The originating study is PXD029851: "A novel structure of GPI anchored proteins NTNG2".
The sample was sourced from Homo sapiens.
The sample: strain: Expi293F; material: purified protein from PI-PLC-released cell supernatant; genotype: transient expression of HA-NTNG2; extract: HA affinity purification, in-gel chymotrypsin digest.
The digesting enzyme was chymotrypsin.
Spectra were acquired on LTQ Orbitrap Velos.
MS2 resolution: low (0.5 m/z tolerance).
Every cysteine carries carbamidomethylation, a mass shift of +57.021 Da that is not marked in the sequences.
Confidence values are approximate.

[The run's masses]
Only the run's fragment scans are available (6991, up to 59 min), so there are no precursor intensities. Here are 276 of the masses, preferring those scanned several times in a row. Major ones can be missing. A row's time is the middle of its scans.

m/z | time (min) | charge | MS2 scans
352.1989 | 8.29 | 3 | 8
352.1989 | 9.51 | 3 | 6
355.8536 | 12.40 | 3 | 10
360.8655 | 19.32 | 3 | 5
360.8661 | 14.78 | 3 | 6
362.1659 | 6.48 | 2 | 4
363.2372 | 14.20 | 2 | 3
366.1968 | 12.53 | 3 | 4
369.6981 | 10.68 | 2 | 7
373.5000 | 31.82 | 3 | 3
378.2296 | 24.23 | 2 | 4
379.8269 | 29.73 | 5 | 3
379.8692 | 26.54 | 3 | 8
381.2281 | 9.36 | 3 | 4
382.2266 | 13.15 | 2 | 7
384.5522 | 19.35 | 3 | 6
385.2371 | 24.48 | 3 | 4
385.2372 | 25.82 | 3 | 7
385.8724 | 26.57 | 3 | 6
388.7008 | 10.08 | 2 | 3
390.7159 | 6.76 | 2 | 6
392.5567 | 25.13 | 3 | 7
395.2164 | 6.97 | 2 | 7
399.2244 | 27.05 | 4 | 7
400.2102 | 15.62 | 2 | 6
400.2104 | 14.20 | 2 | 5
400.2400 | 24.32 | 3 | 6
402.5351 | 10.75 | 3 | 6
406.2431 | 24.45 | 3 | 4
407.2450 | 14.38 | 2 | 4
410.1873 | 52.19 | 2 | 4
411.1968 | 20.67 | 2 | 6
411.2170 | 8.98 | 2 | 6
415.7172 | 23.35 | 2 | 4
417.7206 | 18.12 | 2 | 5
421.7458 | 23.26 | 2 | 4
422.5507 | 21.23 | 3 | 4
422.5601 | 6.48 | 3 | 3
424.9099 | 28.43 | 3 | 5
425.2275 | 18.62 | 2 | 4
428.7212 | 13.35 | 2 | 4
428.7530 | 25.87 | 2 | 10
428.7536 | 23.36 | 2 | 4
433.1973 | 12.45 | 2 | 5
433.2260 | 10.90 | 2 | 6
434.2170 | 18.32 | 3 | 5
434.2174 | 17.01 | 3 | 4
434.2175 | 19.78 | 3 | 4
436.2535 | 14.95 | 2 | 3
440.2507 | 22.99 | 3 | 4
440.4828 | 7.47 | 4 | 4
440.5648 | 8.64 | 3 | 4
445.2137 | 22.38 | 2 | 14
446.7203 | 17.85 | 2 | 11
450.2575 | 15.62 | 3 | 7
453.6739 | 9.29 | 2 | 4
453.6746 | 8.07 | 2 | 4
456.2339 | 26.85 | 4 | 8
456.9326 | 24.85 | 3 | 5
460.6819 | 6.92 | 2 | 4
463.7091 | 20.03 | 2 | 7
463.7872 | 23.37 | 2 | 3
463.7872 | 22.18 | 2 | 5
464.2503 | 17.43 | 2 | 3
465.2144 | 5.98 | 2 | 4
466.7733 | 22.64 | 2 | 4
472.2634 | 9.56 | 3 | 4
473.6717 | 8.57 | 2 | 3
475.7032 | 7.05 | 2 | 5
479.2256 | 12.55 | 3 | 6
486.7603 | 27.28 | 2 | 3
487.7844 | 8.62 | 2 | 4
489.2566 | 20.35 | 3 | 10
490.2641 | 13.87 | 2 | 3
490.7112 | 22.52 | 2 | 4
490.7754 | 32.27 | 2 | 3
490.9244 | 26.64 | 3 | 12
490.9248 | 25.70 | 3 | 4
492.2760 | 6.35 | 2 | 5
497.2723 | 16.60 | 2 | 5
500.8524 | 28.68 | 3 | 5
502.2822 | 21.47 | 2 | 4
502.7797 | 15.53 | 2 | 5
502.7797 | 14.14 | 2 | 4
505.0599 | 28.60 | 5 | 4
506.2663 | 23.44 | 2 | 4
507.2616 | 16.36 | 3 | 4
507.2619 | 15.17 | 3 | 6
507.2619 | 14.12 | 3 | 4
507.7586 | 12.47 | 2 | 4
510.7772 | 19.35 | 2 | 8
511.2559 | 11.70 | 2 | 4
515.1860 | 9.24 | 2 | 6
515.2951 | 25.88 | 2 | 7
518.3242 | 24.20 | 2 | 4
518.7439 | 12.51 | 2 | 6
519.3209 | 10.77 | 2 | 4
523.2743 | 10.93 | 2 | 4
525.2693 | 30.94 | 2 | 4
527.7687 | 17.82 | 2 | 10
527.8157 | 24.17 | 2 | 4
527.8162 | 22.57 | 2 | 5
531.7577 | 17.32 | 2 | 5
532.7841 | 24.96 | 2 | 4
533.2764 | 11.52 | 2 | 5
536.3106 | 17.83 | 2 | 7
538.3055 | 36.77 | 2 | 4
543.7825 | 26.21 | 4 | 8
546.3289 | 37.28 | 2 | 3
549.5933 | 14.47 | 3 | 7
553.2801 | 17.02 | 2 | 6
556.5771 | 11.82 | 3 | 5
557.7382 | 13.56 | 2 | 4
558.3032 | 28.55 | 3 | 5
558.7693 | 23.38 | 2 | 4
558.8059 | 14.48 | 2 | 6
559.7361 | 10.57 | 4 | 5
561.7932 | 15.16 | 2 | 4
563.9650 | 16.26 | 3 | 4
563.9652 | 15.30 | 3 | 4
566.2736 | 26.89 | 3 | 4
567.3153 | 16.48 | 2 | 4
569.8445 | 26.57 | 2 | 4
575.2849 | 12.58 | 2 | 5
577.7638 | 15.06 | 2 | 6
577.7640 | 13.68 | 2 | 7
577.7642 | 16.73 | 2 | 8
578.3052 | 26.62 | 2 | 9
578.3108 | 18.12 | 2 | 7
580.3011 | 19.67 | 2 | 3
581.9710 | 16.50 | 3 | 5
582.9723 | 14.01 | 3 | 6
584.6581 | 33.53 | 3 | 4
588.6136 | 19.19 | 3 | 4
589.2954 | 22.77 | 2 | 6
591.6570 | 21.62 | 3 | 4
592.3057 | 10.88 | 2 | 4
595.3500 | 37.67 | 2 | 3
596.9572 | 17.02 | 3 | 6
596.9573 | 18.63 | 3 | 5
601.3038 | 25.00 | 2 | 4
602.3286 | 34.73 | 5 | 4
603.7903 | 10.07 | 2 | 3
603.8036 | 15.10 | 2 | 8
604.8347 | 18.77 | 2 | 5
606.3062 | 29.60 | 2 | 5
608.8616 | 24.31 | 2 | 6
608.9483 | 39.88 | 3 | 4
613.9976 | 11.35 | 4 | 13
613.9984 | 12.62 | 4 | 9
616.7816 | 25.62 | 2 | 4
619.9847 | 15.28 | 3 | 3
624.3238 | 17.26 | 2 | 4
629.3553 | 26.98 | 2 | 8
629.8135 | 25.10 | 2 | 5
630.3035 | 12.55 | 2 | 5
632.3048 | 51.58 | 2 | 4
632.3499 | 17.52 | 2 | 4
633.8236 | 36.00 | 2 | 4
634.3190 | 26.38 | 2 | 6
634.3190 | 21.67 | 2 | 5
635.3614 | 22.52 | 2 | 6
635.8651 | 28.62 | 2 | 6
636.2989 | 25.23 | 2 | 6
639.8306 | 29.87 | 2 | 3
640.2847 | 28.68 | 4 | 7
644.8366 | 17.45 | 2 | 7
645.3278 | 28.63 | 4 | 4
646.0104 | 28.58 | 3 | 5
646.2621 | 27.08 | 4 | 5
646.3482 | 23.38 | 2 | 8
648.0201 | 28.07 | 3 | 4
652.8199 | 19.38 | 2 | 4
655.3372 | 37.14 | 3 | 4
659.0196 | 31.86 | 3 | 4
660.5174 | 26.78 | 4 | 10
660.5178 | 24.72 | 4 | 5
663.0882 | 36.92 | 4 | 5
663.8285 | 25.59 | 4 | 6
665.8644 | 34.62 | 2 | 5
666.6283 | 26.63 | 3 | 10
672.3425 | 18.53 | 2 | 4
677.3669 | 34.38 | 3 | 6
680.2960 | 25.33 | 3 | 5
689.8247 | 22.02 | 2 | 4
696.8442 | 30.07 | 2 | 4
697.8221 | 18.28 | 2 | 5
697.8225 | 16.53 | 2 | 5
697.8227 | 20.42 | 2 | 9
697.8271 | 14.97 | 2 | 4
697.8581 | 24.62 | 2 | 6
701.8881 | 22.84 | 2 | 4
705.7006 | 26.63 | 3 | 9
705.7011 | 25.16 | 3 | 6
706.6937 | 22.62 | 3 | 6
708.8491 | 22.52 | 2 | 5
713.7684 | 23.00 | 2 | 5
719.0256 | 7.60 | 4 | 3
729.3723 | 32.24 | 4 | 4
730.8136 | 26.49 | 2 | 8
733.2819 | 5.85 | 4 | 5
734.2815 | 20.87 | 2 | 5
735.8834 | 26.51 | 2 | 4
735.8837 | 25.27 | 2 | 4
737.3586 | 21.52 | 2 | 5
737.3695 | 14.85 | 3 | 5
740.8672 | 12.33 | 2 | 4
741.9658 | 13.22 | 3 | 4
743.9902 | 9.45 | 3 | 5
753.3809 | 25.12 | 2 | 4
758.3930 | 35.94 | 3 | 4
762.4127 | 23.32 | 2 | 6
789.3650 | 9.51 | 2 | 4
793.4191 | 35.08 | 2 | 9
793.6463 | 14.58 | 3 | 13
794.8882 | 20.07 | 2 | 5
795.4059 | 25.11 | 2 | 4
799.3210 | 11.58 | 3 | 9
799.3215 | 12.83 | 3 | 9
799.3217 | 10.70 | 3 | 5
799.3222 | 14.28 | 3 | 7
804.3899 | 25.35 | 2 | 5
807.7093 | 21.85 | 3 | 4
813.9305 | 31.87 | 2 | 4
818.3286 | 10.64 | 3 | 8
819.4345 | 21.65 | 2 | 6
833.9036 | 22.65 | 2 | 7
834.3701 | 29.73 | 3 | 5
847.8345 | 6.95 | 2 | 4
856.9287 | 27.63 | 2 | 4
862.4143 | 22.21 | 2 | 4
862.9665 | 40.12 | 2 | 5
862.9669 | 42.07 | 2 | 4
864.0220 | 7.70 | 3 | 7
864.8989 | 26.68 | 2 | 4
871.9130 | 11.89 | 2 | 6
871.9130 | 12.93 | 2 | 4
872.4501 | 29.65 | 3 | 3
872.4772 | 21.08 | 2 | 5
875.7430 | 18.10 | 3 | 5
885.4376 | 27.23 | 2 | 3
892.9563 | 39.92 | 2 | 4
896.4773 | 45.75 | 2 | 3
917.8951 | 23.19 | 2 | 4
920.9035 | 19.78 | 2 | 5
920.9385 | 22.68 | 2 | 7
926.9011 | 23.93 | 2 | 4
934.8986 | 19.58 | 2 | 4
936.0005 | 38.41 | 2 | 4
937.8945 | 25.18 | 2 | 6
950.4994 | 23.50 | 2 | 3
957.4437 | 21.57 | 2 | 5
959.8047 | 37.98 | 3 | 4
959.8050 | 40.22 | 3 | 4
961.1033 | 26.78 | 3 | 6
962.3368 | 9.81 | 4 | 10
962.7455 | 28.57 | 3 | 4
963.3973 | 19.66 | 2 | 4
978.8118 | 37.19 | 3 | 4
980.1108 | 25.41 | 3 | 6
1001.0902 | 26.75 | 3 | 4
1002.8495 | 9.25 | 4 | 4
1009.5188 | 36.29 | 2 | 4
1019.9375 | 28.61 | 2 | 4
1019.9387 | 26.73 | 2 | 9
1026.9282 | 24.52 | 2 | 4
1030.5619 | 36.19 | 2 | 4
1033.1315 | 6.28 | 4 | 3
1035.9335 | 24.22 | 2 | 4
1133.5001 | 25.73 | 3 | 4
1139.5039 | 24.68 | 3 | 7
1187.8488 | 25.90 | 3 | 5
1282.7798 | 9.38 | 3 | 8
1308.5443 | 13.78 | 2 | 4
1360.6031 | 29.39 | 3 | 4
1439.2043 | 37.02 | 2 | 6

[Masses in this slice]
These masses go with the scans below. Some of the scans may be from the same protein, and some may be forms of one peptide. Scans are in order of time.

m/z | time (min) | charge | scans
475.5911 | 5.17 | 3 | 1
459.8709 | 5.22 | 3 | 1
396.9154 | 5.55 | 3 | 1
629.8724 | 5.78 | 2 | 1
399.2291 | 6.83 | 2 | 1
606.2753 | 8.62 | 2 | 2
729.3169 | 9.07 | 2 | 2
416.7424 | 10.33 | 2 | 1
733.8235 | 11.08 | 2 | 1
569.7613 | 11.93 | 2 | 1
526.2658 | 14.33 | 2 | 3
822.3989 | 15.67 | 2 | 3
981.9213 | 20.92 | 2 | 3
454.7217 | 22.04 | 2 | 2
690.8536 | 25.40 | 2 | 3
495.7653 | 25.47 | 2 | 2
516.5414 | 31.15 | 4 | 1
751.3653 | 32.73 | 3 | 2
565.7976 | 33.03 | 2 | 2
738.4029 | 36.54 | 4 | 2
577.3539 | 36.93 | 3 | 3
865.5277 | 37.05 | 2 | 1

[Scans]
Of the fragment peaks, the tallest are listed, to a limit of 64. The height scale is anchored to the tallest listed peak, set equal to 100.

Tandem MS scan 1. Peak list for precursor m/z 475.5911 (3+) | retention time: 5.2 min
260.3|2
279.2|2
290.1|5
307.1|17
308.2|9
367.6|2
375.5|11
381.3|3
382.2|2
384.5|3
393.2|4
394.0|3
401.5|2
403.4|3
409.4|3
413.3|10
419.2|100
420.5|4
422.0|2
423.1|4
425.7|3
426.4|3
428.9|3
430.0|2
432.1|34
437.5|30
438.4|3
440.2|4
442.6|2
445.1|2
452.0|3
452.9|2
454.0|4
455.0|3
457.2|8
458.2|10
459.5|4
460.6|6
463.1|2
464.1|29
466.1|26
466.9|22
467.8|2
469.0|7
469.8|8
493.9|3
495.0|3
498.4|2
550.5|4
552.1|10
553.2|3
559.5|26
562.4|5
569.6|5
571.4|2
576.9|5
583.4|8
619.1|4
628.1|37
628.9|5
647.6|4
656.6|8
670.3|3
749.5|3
Matches:
1. GIHEDSQNRKKL | almost certain
Source protein: Heat shock protein HSP 90-alpha (HSP90AA1, P07900)
Ions assigned:
  260.3 y2
  375.5 b7-H2O++ or b7-NH3++
  419.2 y10+++ or b4-H2O
  432.1 b11+++ or b8-H2O++
  437.5 y7++
  552.1 b5
  553.2 b5 13C
  559.5 y9++
  583.4 b10++
  628.1 y10++

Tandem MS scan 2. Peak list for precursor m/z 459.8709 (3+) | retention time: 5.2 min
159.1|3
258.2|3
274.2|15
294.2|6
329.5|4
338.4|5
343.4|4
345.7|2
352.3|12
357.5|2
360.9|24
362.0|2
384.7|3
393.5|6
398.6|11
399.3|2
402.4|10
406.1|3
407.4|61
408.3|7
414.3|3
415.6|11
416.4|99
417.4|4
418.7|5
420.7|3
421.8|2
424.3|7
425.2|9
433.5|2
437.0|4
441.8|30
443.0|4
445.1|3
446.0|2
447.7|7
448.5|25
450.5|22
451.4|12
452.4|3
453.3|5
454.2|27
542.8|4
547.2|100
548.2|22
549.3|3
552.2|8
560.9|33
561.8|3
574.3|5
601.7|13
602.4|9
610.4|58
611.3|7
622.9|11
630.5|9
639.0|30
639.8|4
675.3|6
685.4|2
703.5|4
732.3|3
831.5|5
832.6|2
Matches:
1. TGVRCEQPRCD | highly likely
Ions assigned:
  159.1 b2
  258.2 b3
  274.2 y4++
  294.2 y2
  352.3 b6++
  402.4 y6++
  407.4 y9+++ or b7-H2O++
  414.3 b4
  415.6 b10+++
  416.4 b7++
  454.2 parent-H2O+++
  542.8 b9++
  547.2 y4
  548.2 y4 13C
  560.9 y8++
  574.3 b5
  610.4 y9++
  622.9 b10++
  639.0 y10++
  675.3 y5
  685.4 b6-H2O
  703.5 b6
  831.5 b7
  832.6 b7 13C

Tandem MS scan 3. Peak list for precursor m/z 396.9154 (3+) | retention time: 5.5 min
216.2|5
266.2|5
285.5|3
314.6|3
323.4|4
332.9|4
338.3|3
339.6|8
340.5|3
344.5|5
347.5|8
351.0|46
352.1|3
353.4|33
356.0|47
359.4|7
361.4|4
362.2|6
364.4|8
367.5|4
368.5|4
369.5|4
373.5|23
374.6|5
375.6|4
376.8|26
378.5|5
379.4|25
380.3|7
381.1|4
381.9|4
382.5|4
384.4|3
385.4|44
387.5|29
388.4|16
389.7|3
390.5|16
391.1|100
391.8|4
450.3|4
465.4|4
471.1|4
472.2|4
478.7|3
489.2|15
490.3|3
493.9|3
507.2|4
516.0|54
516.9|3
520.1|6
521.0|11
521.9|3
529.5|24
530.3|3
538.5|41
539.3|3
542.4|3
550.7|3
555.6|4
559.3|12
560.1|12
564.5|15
Matches:
1. ASSKDAIKKKL | almost certain
Source protein: Cofilin-1 (CFL1, P23528)
Ions assigned:
  351.0 y6++
  353.4 b10+++
  373.5 y10+++
  391.1 parent-H2O+++
  489.2 b5
  490.3 b5 13C
  516.0 y9++
  529.5 b10++
  559.3 y10++
  560.1 b6

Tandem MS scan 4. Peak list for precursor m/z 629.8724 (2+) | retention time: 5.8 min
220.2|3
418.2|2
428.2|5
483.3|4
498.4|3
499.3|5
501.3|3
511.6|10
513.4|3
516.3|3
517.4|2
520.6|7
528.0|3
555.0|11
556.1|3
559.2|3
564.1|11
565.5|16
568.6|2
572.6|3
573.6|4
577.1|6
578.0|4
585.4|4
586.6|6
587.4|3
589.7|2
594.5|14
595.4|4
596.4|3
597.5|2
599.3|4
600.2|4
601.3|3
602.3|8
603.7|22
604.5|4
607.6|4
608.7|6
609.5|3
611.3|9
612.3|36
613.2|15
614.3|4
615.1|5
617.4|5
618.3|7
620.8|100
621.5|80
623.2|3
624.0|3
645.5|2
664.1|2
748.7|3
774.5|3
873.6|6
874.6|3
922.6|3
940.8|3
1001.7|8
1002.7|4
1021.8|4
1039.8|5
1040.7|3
Matches:
1. EKKVEKVVVSN | almost certain
Source protein: Heat shock protein HSP 90-alpha (HSP90AA1, P07900)
Ions assigned:
  220.2 y2
  418.2 y4
  499.3 y5-H2O
  511.6 b9-H2O++
  555.0 b10-H2O++
  564.1 b10++
  565.5 y10++
  620.8 parent-H2O++
  645.5 y6
  774.5 y7
  873.6 y8
  874.6 y8 13C
  922.6 b8-H2O
  940.8 b8
  1001.7 y9
  1002.7 y9 13C
  1021.8 b9-H2O
  1039.8 b9
  1040.7 b9 13C

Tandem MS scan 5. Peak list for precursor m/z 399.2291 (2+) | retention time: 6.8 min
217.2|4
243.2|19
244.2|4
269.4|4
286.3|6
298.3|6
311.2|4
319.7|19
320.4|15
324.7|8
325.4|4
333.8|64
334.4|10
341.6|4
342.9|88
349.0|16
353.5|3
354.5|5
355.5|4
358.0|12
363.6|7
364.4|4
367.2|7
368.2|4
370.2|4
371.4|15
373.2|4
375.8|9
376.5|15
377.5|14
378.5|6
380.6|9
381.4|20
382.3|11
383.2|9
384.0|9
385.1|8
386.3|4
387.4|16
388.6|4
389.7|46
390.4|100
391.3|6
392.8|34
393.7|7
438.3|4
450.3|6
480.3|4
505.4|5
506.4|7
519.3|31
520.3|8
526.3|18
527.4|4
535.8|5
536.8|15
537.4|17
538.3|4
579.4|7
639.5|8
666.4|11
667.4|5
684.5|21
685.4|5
Matches:
1. TGIKHEL | almost certain
Source protein: Cofilin-1 (CFL1, P23528)
Ions assigned:
  243.2 y2-H2O
  320.4 y5++
  333.8 b6++
  349.0 y6++
  390.4 parent-H2O++
  519.3 b5-H2O
  526.3 y4
  527.4 y4 13C
  537.4 b5
  538.3 b5 13C
  639.5 y5
  666.4 b6
  667.4 b6 13C

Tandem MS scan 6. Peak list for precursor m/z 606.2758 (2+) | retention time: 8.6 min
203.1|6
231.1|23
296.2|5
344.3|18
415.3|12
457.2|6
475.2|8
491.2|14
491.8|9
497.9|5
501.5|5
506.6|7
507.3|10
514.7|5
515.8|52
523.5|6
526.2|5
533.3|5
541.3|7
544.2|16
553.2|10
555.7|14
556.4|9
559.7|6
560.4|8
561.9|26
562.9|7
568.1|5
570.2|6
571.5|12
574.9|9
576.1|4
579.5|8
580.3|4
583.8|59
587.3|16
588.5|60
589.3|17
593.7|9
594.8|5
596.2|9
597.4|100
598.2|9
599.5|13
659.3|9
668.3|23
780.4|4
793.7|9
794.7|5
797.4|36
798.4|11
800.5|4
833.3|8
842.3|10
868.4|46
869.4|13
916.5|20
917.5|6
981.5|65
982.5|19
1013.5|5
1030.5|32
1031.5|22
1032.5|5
Matches:
1. TELAEDKENY | almost certain
Source protein: Heat shock protein HSP 90-alpha (HSP90AA1, P07900)
Ions assigned:
  203.1 a2
  231.1 b2
  296.2 y2
  344.3 b3
  415.3 b4
  491.2 y8++
  515.8 b9++
  526.2 b5-H2O
  544.2 b5
  553.2 y4
  555.7 y9++
  597.4 parent-H2O++
  659.3 b6
  668.3 y5
  780.4 y6-NH3
  797.4 y6
  798.4 y6 13C
  868.4 y7
  869.4 y7 13C
  916.5 b8
  917.5 b8 13C
  981.5 y8
  982.5 y8 13C
  1013.5 b9-NH3
  1030.5 b9
  1031.5 b9 13C

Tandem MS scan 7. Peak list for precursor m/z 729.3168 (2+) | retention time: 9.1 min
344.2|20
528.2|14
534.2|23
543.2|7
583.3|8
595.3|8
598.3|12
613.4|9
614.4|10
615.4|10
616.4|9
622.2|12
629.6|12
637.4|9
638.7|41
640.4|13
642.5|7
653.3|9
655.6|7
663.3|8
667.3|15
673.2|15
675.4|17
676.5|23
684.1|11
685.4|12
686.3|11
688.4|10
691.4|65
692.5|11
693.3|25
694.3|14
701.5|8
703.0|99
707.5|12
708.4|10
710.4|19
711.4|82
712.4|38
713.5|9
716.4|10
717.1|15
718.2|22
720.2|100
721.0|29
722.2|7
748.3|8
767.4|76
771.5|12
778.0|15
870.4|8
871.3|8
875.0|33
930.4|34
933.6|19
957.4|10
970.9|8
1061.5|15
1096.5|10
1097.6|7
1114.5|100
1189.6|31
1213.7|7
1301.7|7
Matches:
1. SQQPSYGGQQQSY | almost certain
Source protein: RNA-binding protein FUS (FUS, P35637)
Ions assigned:
  344.2 b3
  528.2 b5
  653.3 y5
  663.3 a6
  691.4 b6
  692.5 b6 13C
  693.3 y6-NH3
  694.3 y6-NH3 13C
  710.4 y6
  720.2 parent-H2O++
  748.3 b7
  767.4 y7
  930.4 y8
  933.6 b9
  1061.5 b10
  1096.5 y10-H2O
  1114.5 y10
  1189.6 b11

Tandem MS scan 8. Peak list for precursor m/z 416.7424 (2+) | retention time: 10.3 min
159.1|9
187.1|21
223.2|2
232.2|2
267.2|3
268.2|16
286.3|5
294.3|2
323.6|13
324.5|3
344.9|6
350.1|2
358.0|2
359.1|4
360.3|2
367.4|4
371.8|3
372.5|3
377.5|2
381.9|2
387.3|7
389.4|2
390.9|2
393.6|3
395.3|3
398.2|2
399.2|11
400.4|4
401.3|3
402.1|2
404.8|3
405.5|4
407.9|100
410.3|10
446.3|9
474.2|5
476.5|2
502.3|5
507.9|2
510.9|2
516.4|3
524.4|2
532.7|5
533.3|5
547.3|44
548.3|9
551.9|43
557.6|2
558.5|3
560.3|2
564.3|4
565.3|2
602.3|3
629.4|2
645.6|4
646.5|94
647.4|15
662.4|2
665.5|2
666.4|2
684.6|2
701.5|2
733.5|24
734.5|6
Matches:
1. VSVTKEGL | almost certain
Source protein: Heat shock protein HSP 90-alpha (HSP90AA1, P07900) (or a close relative)
Ions assigned:
  159.1 a2
  187.1 b2
  268.2 b3-H2O
  286.3 b3
  323.6 y6++
  387.3 b4
  407.9 parent-H2O++
  446.3 y4
  547.3 y5
  548.3 y5 13C
  629.4 y6-NH3
  646.5 y6
  647.4 y6 13C
  701.5 b7
  733.5 y7
  734.5 y7 13C

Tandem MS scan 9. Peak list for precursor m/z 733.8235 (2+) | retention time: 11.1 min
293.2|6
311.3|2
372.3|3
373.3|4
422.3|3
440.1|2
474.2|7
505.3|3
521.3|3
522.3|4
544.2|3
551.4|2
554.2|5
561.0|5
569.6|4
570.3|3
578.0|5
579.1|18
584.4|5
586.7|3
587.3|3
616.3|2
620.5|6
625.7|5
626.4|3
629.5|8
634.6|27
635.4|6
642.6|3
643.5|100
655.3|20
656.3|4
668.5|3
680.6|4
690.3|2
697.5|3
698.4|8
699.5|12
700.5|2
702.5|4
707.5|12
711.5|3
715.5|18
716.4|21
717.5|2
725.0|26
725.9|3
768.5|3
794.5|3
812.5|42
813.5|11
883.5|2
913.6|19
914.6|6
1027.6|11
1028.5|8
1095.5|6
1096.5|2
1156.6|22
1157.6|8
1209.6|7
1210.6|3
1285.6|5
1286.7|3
Matches:
1. TRNPDDITNEEY | almost certain
Source protein: Heat shock protein HSP 90-alpha (HSP90AA1, P07900) (or a close relative)
Ions assigned:
  293.2 y2-H2O
  311.3 y2
  372.3 b3
  554.2 y4
  579.1 b10++
  584.4 b5
  643.5 b11++
  655.3 y5
  656.3 y5 13C
  699.5 b6
  700.5 b6 13C
  725.0 parent-H2O++
  768.5 y6
  794.5 b7-H2O
  812.5 b7
  813.5 b7 13C
  883.5 y7
  913.6 b8
  914.6 b8 13C
  1027.6 b9
  1028.5 b9 13C
  1095.5 y9
  1096.5 y9 13C
  1156.6 b10
  1157.6 b10 13C
  1209.6 y10
  1210.6 y10 13C
  1285.6 b11
  1286.7 b11 13C

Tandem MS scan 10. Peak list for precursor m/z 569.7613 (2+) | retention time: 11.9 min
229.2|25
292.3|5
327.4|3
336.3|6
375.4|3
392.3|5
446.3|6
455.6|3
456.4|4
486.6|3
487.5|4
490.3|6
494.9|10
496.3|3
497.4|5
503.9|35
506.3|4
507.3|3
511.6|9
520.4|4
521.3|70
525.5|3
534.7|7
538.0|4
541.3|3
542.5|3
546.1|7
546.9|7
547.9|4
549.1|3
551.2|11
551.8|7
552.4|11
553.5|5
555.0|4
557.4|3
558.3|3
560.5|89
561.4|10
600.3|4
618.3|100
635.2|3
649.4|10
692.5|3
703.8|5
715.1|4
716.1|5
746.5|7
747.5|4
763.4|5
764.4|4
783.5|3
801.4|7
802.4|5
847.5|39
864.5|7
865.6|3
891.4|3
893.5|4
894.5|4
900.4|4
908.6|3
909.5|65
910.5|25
Matches:
1. GAYPTQPGQGY | almost certain
Source protein: RNA-binding protein FUS (FUS, P35637)
Ions assigned:
  292.3 b3
  490.3 b5
  521.3 y5
  560.5 parent-H2O++
  600.3 b6-H2O
  618.3 b6
  649.4 y6
  847.5 y8
  900.4 b9

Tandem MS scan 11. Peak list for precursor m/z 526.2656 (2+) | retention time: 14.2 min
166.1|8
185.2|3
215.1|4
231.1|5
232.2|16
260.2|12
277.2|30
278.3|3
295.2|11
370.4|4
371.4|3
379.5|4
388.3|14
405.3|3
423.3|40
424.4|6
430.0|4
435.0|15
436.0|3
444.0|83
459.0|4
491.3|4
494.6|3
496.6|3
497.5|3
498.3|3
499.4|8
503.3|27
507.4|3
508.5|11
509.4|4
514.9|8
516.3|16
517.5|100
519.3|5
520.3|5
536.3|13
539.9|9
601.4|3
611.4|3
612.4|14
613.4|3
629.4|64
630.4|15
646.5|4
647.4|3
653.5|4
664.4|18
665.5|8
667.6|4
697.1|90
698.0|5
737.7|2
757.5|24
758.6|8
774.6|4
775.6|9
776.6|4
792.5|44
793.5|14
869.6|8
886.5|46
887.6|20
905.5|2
Matches:
1. CVQQLKEF | almost certain
Source protein: Heat shock protein HSP 90-alpha (HSP90AA1, P07900) (or a close relative)
Ions assigned:
  166.1 y1
  232.2 a2
  260.2 b2
  277.2 y2-H2O
  295.2 y2
  388.3 b3
  405.3 y3-H2O
  423.3 y3
  424.4 y3 13C
  444.0 b7++
  499.4 b4-NH3
  516.3 b4
  517.5 parent-H2O++
  536.3 y4
  601.4 a5
  611.4 b5-H2O
  612.4 b5-NH3
  613.4 b5-NH3 13C
  629.4 b5
  630.4 b5 13C
  646.5 y5-H2O
  664.4 y5
  665.5 y5 13C
  757.5 b6
  758.6 b6 13C
  775.6 y6-NH3
  776.6 y6-NH3 13C
  792.5 y6
  793.5 y6 13C
  869.6 b7-NH3
  886.5 b7
  887.6 b7 13C

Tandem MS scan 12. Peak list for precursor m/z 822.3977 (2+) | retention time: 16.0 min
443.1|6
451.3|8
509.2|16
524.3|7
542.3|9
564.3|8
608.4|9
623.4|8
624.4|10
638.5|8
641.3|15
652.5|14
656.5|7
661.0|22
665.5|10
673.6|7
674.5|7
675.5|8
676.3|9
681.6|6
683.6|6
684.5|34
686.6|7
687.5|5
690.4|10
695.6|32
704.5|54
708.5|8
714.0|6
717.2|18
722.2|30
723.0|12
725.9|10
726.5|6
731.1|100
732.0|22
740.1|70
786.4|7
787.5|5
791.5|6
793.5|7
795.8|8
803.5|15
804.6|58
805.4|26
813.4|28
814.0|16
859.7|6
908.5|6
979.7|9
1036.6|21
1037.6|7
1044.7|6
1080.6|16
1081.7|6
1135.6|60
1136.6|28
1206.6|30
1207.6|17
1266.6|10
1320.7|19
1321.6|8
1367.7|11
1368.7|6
Matches:
1. YITGETKDQVANSAF | almost certain
Source protein: Heat shock protein HSP 90-alpha (HSP90AA1, P07900) (or a close relative)
Ions assigned:
  509.2 y5
  564.3 b5
  608.4 y6
  661.0 b12++
  665.5 b6
  675.5 y13-H2O++
  684.5 y13++
  704.5 b13++
  740.1 b14++
  793.5 b7
  813.4 parent-H2O++
  908.5 b8
  979.7 y9
  1036.6 b9
  1037.6 b9 13C
  1080.6 y10
  1081.7 y10 13C
  1135.6 b10
  1136.6 b10 13C
  1206.6 b11
  1207.6 b11 13C
  1266.6 y12
  1320.7 b12
  1321.6 b12 13C
  1367.7 y13
  1368.7 y13 13C

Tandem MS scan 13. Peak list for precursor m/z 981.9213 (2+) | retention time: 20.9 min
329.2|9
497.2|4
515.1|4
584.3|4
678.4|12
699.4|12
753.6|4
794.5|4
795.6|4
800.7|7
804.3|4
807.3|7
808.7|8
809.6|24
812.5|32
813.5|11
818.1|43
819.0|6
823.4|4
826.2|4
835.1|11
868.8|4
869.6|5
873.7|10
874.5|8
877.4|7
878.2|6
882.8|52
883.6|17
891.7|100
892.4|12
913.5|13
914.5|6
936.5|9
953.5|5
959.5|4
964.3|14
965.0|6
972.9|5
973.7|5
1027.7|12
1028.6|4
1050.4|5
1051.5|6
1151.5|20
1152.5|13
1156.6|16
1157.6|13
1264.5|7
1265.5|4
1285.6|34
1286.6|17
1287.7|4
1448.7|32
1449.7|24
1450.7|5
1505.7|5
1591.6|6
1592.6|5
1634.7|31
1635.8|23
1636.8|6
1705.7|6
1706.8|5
Against scan 9, the neutral mass is about 496.20 Da heavier. The peaks in common include that scan's b5, b6, b7, b8, b9, b10 and b11. Moved by the same mass, divided by the ion's charge: scan 9's b11++ to 891.7 (b15++ here), y2 to 807.3 (y6 here), y4 to 1050.4 (y8 here), y5 to 1151.5 (y9 here), y6 to 1264.5 (y10 here).
Matches:
1. TRNPDDITNEEYGEFY | almost certain
Source protein: Heat shock protein HSP 90-alpha (HSP90AA1, P07900)
Ions assigned:
  329.2 y2
  497.2 y4-H2O
  515.1 y4
  584.3 b5
  678.4 y5
  699.4 b6
  794.5 b7-H2O
  807.3 y6
  812.5 b7
  813.5 b7 13C
  818.1 b14++
  891.7 b15++
  913.5 b8
  914.5 b8 13C
  936.5 y7
  972.9 parent-H2O++
  1027.7 b9
  1028.6 b9 13C
  1050.4 y8
  1151.5 y9
  1152.5 y9 13C
  1156.6 b10
  1157.6 b10 13C
  1264.5 y10
  1265.5 y10 13C
  1285.6 b11
  1286.6 b11 13C
  1448.7 b12
  1449.7 b12 13C
  1505.7 b13
  1591.6 y13
  1592.6 y13 13C
  1634.7 b14
  1635.8 b14 13C
  1705.7 y14
  1706.8 y14 13C

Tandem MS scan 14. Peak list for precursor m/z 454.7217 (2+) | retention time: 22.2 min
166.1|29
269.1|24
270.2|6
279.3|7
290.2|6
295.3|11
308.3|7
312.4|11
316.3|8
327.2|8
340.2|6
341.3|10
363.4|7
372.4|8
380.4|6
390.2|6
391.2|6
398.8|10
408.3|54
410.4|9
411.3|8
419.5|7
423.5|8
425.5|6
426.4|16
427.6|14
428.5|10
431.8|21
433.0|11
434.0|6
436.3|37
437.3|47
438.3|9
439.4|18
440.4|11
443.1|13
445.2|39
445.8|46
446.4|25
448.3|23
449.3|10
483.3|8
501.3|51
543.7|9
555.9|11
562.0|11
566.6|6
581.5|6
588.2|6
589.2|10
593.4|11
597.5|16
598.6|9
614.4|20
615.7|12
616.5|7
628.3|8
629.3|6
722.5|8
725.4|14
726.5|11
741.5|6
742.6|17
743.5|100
Matches:
1. SVEGQLEF | almost certain
Source protein: Heat shock protein HSP 90-alpha (HSP90AA1, P07900) (or a close relative)
Ions assigned:
  166.1 y1
  295.3 y2
  316.3 b3
  390.2 y3-H2O
  391.2 y3-NH3
  408.3 y3
  445.8 parent-H2O++
  483.3 b5-H2O
  501.3 b5
  593.4 y5
  614.4 b6
  722.5 y6
  725.4 b7-H2O
  743.5 b7

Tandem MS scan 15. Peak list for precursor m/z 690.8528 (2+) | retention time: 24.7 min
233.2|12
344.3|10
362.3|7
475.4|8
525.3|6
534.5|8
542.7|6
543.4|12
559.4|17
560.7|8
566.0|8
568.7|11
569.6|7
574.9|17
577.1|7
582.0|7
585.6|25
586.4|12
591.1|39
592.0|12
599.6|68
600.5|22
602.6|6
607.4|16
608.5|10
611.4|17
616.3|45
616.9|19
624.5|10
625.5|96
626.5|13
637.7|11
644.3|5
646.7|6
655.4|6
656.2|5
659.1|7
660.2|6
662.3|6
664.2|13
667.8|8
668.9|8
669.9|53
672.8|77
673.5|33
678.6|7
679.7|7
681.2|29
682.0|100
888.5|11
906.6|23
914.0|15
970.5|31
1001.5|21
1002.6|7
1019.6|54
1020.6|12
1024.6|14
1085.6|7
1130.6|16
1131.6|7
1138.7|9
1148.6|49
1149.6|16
Matches:
1. EINPDHSIIETL | almost certain
Source protein: Heat shock protein HSP 90-alpha (HSP90AA1, P07900)
Ions assigned:
  233.2 y2
  344.3 y3-H2O
  362.3 y3
  475.4 y4
  574.9 b10++
  625.5 b11++
  682.0 parent-H2O++
  888.5 b8-H2O
  906.6 b8
  1001.5 b9-H2O
  1019.6 b9
  1020.6 b9 13C
  1024.6 y9
  1130.6 b10-H2O
  1138.7 y10
  1148.6 b10
  1149.6 b10 13C

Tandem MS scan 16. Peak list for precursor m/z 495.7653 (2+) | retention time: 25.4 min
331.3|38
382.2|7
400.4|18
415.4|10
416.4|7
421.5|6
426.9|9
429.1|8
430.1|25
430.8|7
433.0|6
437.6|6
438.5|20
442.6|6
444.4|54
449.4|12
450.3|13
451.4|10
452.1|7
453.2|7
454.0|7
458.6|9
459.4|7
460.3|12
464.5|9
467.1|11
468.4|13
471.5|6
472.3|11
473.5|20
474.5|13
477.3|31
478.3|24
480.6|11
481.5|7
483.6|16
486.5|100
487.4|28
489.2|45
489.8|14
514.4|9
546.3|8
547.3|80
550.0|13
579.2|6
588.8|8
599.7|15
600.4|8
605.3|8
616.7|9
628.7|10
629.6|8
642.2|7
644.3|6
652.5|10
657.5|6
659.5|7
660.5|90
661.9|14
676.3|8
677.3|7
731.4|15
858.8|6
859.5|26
Matches:
1. AFQAEIAQL | almost certain
Source protein: Heat shock protein HSP 90-alpha (HSP90AA1, P07900) (or a close relative)
Ions assigned:
  331.3 y3
  400.4 b4-H2O
  444.4 y4
  486.5 parent-H2O++
  547.3 b5
  660.5 b6
  731.4 b7
  859.5 b8

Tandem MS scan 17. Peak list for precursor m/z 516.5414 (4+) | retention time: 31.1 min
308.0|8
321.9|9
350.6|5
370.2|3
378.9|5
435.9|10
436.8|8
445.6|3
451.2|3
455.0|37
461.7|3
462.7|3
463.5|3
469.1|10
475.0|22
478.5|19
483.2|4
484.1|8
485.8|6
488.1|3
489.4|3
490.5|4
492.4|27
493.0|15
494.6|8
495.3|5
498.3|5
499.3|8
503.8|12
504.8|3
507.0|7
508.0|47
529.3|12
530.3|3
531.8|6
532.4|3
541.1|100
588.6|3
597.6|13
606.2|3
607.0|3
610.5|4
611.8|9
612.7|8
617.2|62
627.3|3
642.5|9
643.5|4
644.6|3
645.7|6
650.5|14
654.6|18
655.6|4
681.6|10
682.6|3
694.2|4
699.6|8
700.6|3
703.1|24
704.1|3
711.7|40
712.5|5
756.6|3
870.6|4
Matches:
1. TKADLINNLGTIAKSGTKAF | almost certain
Source protein: Heat shock protein HSP 90-alpha (HSP90AA1, P07900) (or a close relative)
Ions assigned:
  321.9 b6++
  435.9 b8++
  475.0 y14+++
  492.4 b9++
  529.3 b5
  530.3 b5 13C
  541.1 y11++
  597.6 y12++
  610.5 y6
  642.5 b6
  643.5 b6 13C
  654.6 y13++ or b13-H2O++
  711.7 y14++
  870.6 b8

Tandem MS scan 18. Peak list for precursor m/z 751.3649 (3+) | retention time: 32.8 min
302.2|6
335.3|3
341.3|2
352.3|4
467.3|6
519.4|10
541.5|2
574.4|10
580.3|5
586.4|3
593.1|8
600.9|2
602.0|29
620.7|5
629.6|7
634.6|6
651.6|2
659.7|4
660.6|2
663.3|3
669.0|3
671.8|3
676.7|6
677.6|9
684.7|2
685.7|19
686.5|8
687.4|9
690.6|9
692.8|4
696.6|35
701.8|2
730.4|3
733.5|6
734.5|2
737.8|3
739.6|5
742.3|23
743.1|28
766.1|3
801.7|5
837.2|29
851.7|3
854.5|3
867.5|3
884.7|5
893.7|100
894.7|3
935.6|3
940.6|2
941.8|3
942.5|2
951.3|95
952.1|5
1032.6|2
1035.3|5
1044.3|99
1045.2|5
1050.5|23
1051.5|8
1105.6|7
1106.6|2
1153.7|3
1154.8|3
Matches:
1. KGEATVSFDDPPSAKAAIDWF | almost certain
Source protein: RNA-binding protein FUS (FUS, P35637) (or a close relative)
Ions assigned:
  352.3 y2
  467.3 y3
  574.4 b11++
  580.3 y4
  586.4 b6
  602.0 y11++
  690.6 b20-H2O+++
  696.6 b20+++
  766.1 b15++
  801.7 b16++
  837.2 b17++
  893.7 b18++
  935.6 b9
  951.3 b19++
  1044.3 b20++
  1050.5 b10
  1051.5 b10 13C
  1105.6 y10
  1106.6 y10 13C

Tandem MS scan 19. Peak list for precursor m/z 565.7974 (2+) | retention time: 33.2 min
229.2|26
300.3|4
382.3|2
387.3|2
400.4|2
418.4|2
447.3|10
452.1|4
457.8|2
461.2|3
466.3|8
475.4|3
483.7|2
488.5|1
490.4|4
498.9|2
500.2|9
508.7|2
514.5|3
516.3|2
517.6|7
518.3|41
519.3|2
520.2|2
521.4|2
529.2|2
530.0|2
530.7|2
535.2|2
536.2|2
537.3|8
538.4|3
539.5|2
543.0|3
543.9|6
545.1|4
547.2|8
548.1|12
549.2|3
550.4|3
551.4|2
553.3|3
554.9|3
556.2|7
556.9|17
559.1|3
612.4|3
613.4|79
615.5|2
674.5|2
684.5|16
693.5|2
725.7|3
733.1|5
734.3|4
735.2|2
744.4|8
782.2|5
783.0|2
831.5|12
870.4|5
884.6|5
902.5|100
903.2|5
Matches:
1. IFWAPESAPL | almost certain
Source protein: Cofilin-1 (CFL1, P23528) (or a close relative)
Ions assigned:
  229.2 y2
  300.3 y3
  387.3 y4
  447.3 b3
  490.4 a4
  500.2 b4-H2O
  516.3 y5
  518.3 b4
  519.3 b4 13C
  556.9 parent-H2O++
  613.4 y6
  615.5 b5
  684.5 y7
  744.4 b6
  831.5 b7
  870.4 y8
  884.6 b8-H2O
  902.5 b8

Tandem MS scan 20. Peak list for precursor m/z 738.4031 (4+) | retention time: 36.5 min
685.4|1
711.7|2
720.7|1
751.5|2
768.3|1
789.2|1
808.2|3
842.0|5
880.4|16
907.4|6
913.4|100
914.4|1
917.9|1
Matches:
1. TIVDTGIGMTKADLINNLGTIAKSGTKAF | about even
2. TLVDTGIGMTKADLINNLGTIAKSGTKAF | about even
Leucine and isoleucine cannot be told apart here.
Source protein: Heat shock protein HSP 90-alpha (HSP90AA1, P07900) (or a close relative)
Ions assigned (top candidate): -

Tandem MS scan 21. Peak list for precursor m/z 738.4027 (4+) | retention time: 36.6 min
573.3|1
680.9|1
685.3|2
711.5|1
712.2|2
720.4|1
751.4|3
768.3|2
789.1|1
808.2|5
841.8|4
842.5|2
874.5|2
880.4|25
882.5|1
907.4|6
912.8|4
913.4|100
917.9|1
Matches:
1. TIVDTGIGMTKADLINNLGTIAKSGTKAF | about even
2. TLVDTGIGMTKADLINNLGTIAKSGTKAF | about even
Leucine and isoleucine cannot be told apart here.
Source protein: Heat shock protein HSP 90-alpha (HSP90AA1, P07900) (or a close relative)
Ions assigned (top candidate):
  751.4 y22+++
  841.8 y25+++

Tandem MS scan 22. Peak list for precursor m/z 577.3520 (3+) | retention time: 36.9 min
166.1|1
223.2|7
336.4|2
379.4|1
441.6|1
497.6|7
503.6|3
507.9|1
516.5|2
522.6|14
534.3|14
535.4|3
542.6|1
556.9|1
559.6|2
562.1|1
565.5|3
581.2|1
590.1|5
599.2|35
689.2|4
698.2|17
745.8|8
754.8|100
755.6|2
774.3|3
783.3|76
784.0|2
Matches:
1. KLKLGEIVTTIPTIGF | highly likely
Source protein: ADP-ribosylation factor 1 (ARF1, P84077) (or a close relative)
Ions assigned:
  223.2 y2
  503.6 b14+++
  534.3 y5
  535.4 y5 13C
  590.1 b11-H2O++
  599.2 b11++
  689.2 b13-H2O++
  698.2 b13++
  754.8 b14++
  783.3 b15++

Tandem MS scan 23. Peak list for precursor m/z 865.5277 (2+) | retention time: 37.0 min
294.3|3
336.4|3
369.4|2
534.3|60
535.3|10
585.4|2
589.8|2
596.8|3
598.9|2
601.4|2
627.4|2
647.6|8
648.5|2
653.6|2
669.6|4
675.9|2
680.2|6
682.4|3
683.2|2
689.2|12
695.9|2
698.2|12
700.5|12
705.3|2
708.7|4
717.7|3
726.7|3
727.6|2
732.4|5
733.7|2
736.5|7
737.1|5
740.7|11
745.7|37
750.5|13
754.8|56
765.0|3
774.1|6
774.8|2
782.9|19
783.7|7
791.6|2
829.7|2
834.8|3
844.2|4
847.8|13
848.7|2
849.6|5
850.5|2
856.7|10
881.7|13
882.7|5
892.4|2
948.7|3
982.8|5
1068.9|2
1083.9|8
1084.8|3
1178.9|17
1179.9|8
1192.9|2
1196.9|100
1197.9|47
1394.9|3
The same neutral mass as scan 22, at another charge and at about the same time. The peaks in common include scan 22's b13++, b14++ and y5.
Matches:
1. KLKLGEIVTTIPTIGF | almost certain
Source protein: ADP-ribosylation factor 1 (ARF1, P84077) (or a close relative)
Ions assigned:
  336.4 y3
  534.3 y5
  535.3 y5 13C
  647.6 y6
  648.5 y6 13C
  669.6 b6
  689.2 b13-H2O++
  698.2 b13++
  754.8 b14++
  782.9 b7 or b15++
  849.6 y8
  850.5 y8 13C
  856.7 parent-H2O++
  881.7 b8
  882.7 b8 13C
  948.7 y9
  982.8 b9
  1083.9 b10
  1084.8 b10 13C
  1178.9 b11-H2O
  1196.9 b11
  1197.9 b11 13C
  1394.9 b13

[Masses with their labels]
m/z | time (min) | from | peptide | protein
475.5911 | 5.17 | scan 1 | GIHEDSQNRKKL | HSP90AA1
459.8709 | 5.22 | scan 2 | TGVRCEQPRCD | -
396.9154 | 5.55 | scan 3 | ASSKDAIKKKL | CFL1
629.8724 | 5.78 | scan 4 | EKKVEKVVVSN | HSP90AA1
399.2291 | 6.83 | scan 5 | TGIKHEL | CFL1
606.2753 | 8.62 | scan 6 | TELAEDKENY | HSP90AA1
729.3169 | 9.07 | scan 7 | SQQPSYGGQQQSY | FUS
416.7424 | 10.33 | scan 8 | VSVTKEGL | HSP90AA1 (or a close relative)
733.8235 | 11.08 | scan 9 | TRNPDDITNEEY | HSP90AA1 (or a close relative)
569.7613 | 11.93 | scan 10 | GAYPTQPGQGY | FUS
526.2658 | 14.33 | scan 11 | CVQQLKEF | HSP90AA1 (or a close relative)
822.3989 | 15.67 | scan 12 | YITGETKDQVANSAF | HSP90AA1 (or a close relative)
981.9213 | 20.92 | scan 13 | TRNPDDITNEEYGEFY | HSP90AA1
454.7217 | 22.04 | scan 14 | SVEGQLEF | HSP90AA1 (or a close relative)
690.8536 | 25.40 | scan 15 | EINPDHSIIETL | HSP90AA1
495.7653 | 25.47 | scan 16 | AFQAEIAQL | HSP90AA1 (or a close relative)
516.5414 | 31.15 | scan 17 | TKADLINNLGTIAKSGTKAF | HSP90AA1 (or a close relative)
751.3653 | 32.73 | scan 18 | KGEATVSFDDPPSAKAAIDWF | FUS (or a close relative)
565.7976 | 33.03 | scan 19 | IFWAPESAPL | CFL1 (or a close relative)
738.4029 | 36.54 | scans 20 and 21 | TIVDTGIGMTKADLINNLGTIAKSGTKAF (I or L uncertain) | HSP90AA1 (or a close relative)
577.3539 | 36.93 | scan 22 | KLKLGEIVTTIPTIGF | ARF1 (or a close relative)
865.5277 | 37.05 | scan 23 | KLKLGEIVTTIPTIGF | ARF1 (or a close relative)

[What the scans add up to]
- Scans 1, 4, 6, 8, 9, 11, 12, 13, 14, 15, 16, 17, 20 and 21: 13 peptides of Heat shock protein HSP 90-alpha (HSP90AA1, P07900). These scans cover residues 21-29, 90-118, 298-313, 330-337, 425-434, 448-459, 493-507, 529-536, 542-549, 580-590 and 635-646 of its 732 residues. 8 of the peptides could also come from a close relative.
- Scans 3, 5 and 19: 3 peptides of Cofilin-1 (CFL1, P23528). These scans cover residues 102-111 and 118-135 of its 166 residues. 1 of the peptides could also come from a close relative.
- Scans 7, 10 and 18: 3 peptides of RNA-binding protein FUS (FUS, P35637). These scans cover residues 15-25, 131-143 and 334-354 of its 526 residues. 1 of the peptides could also come from a close relative.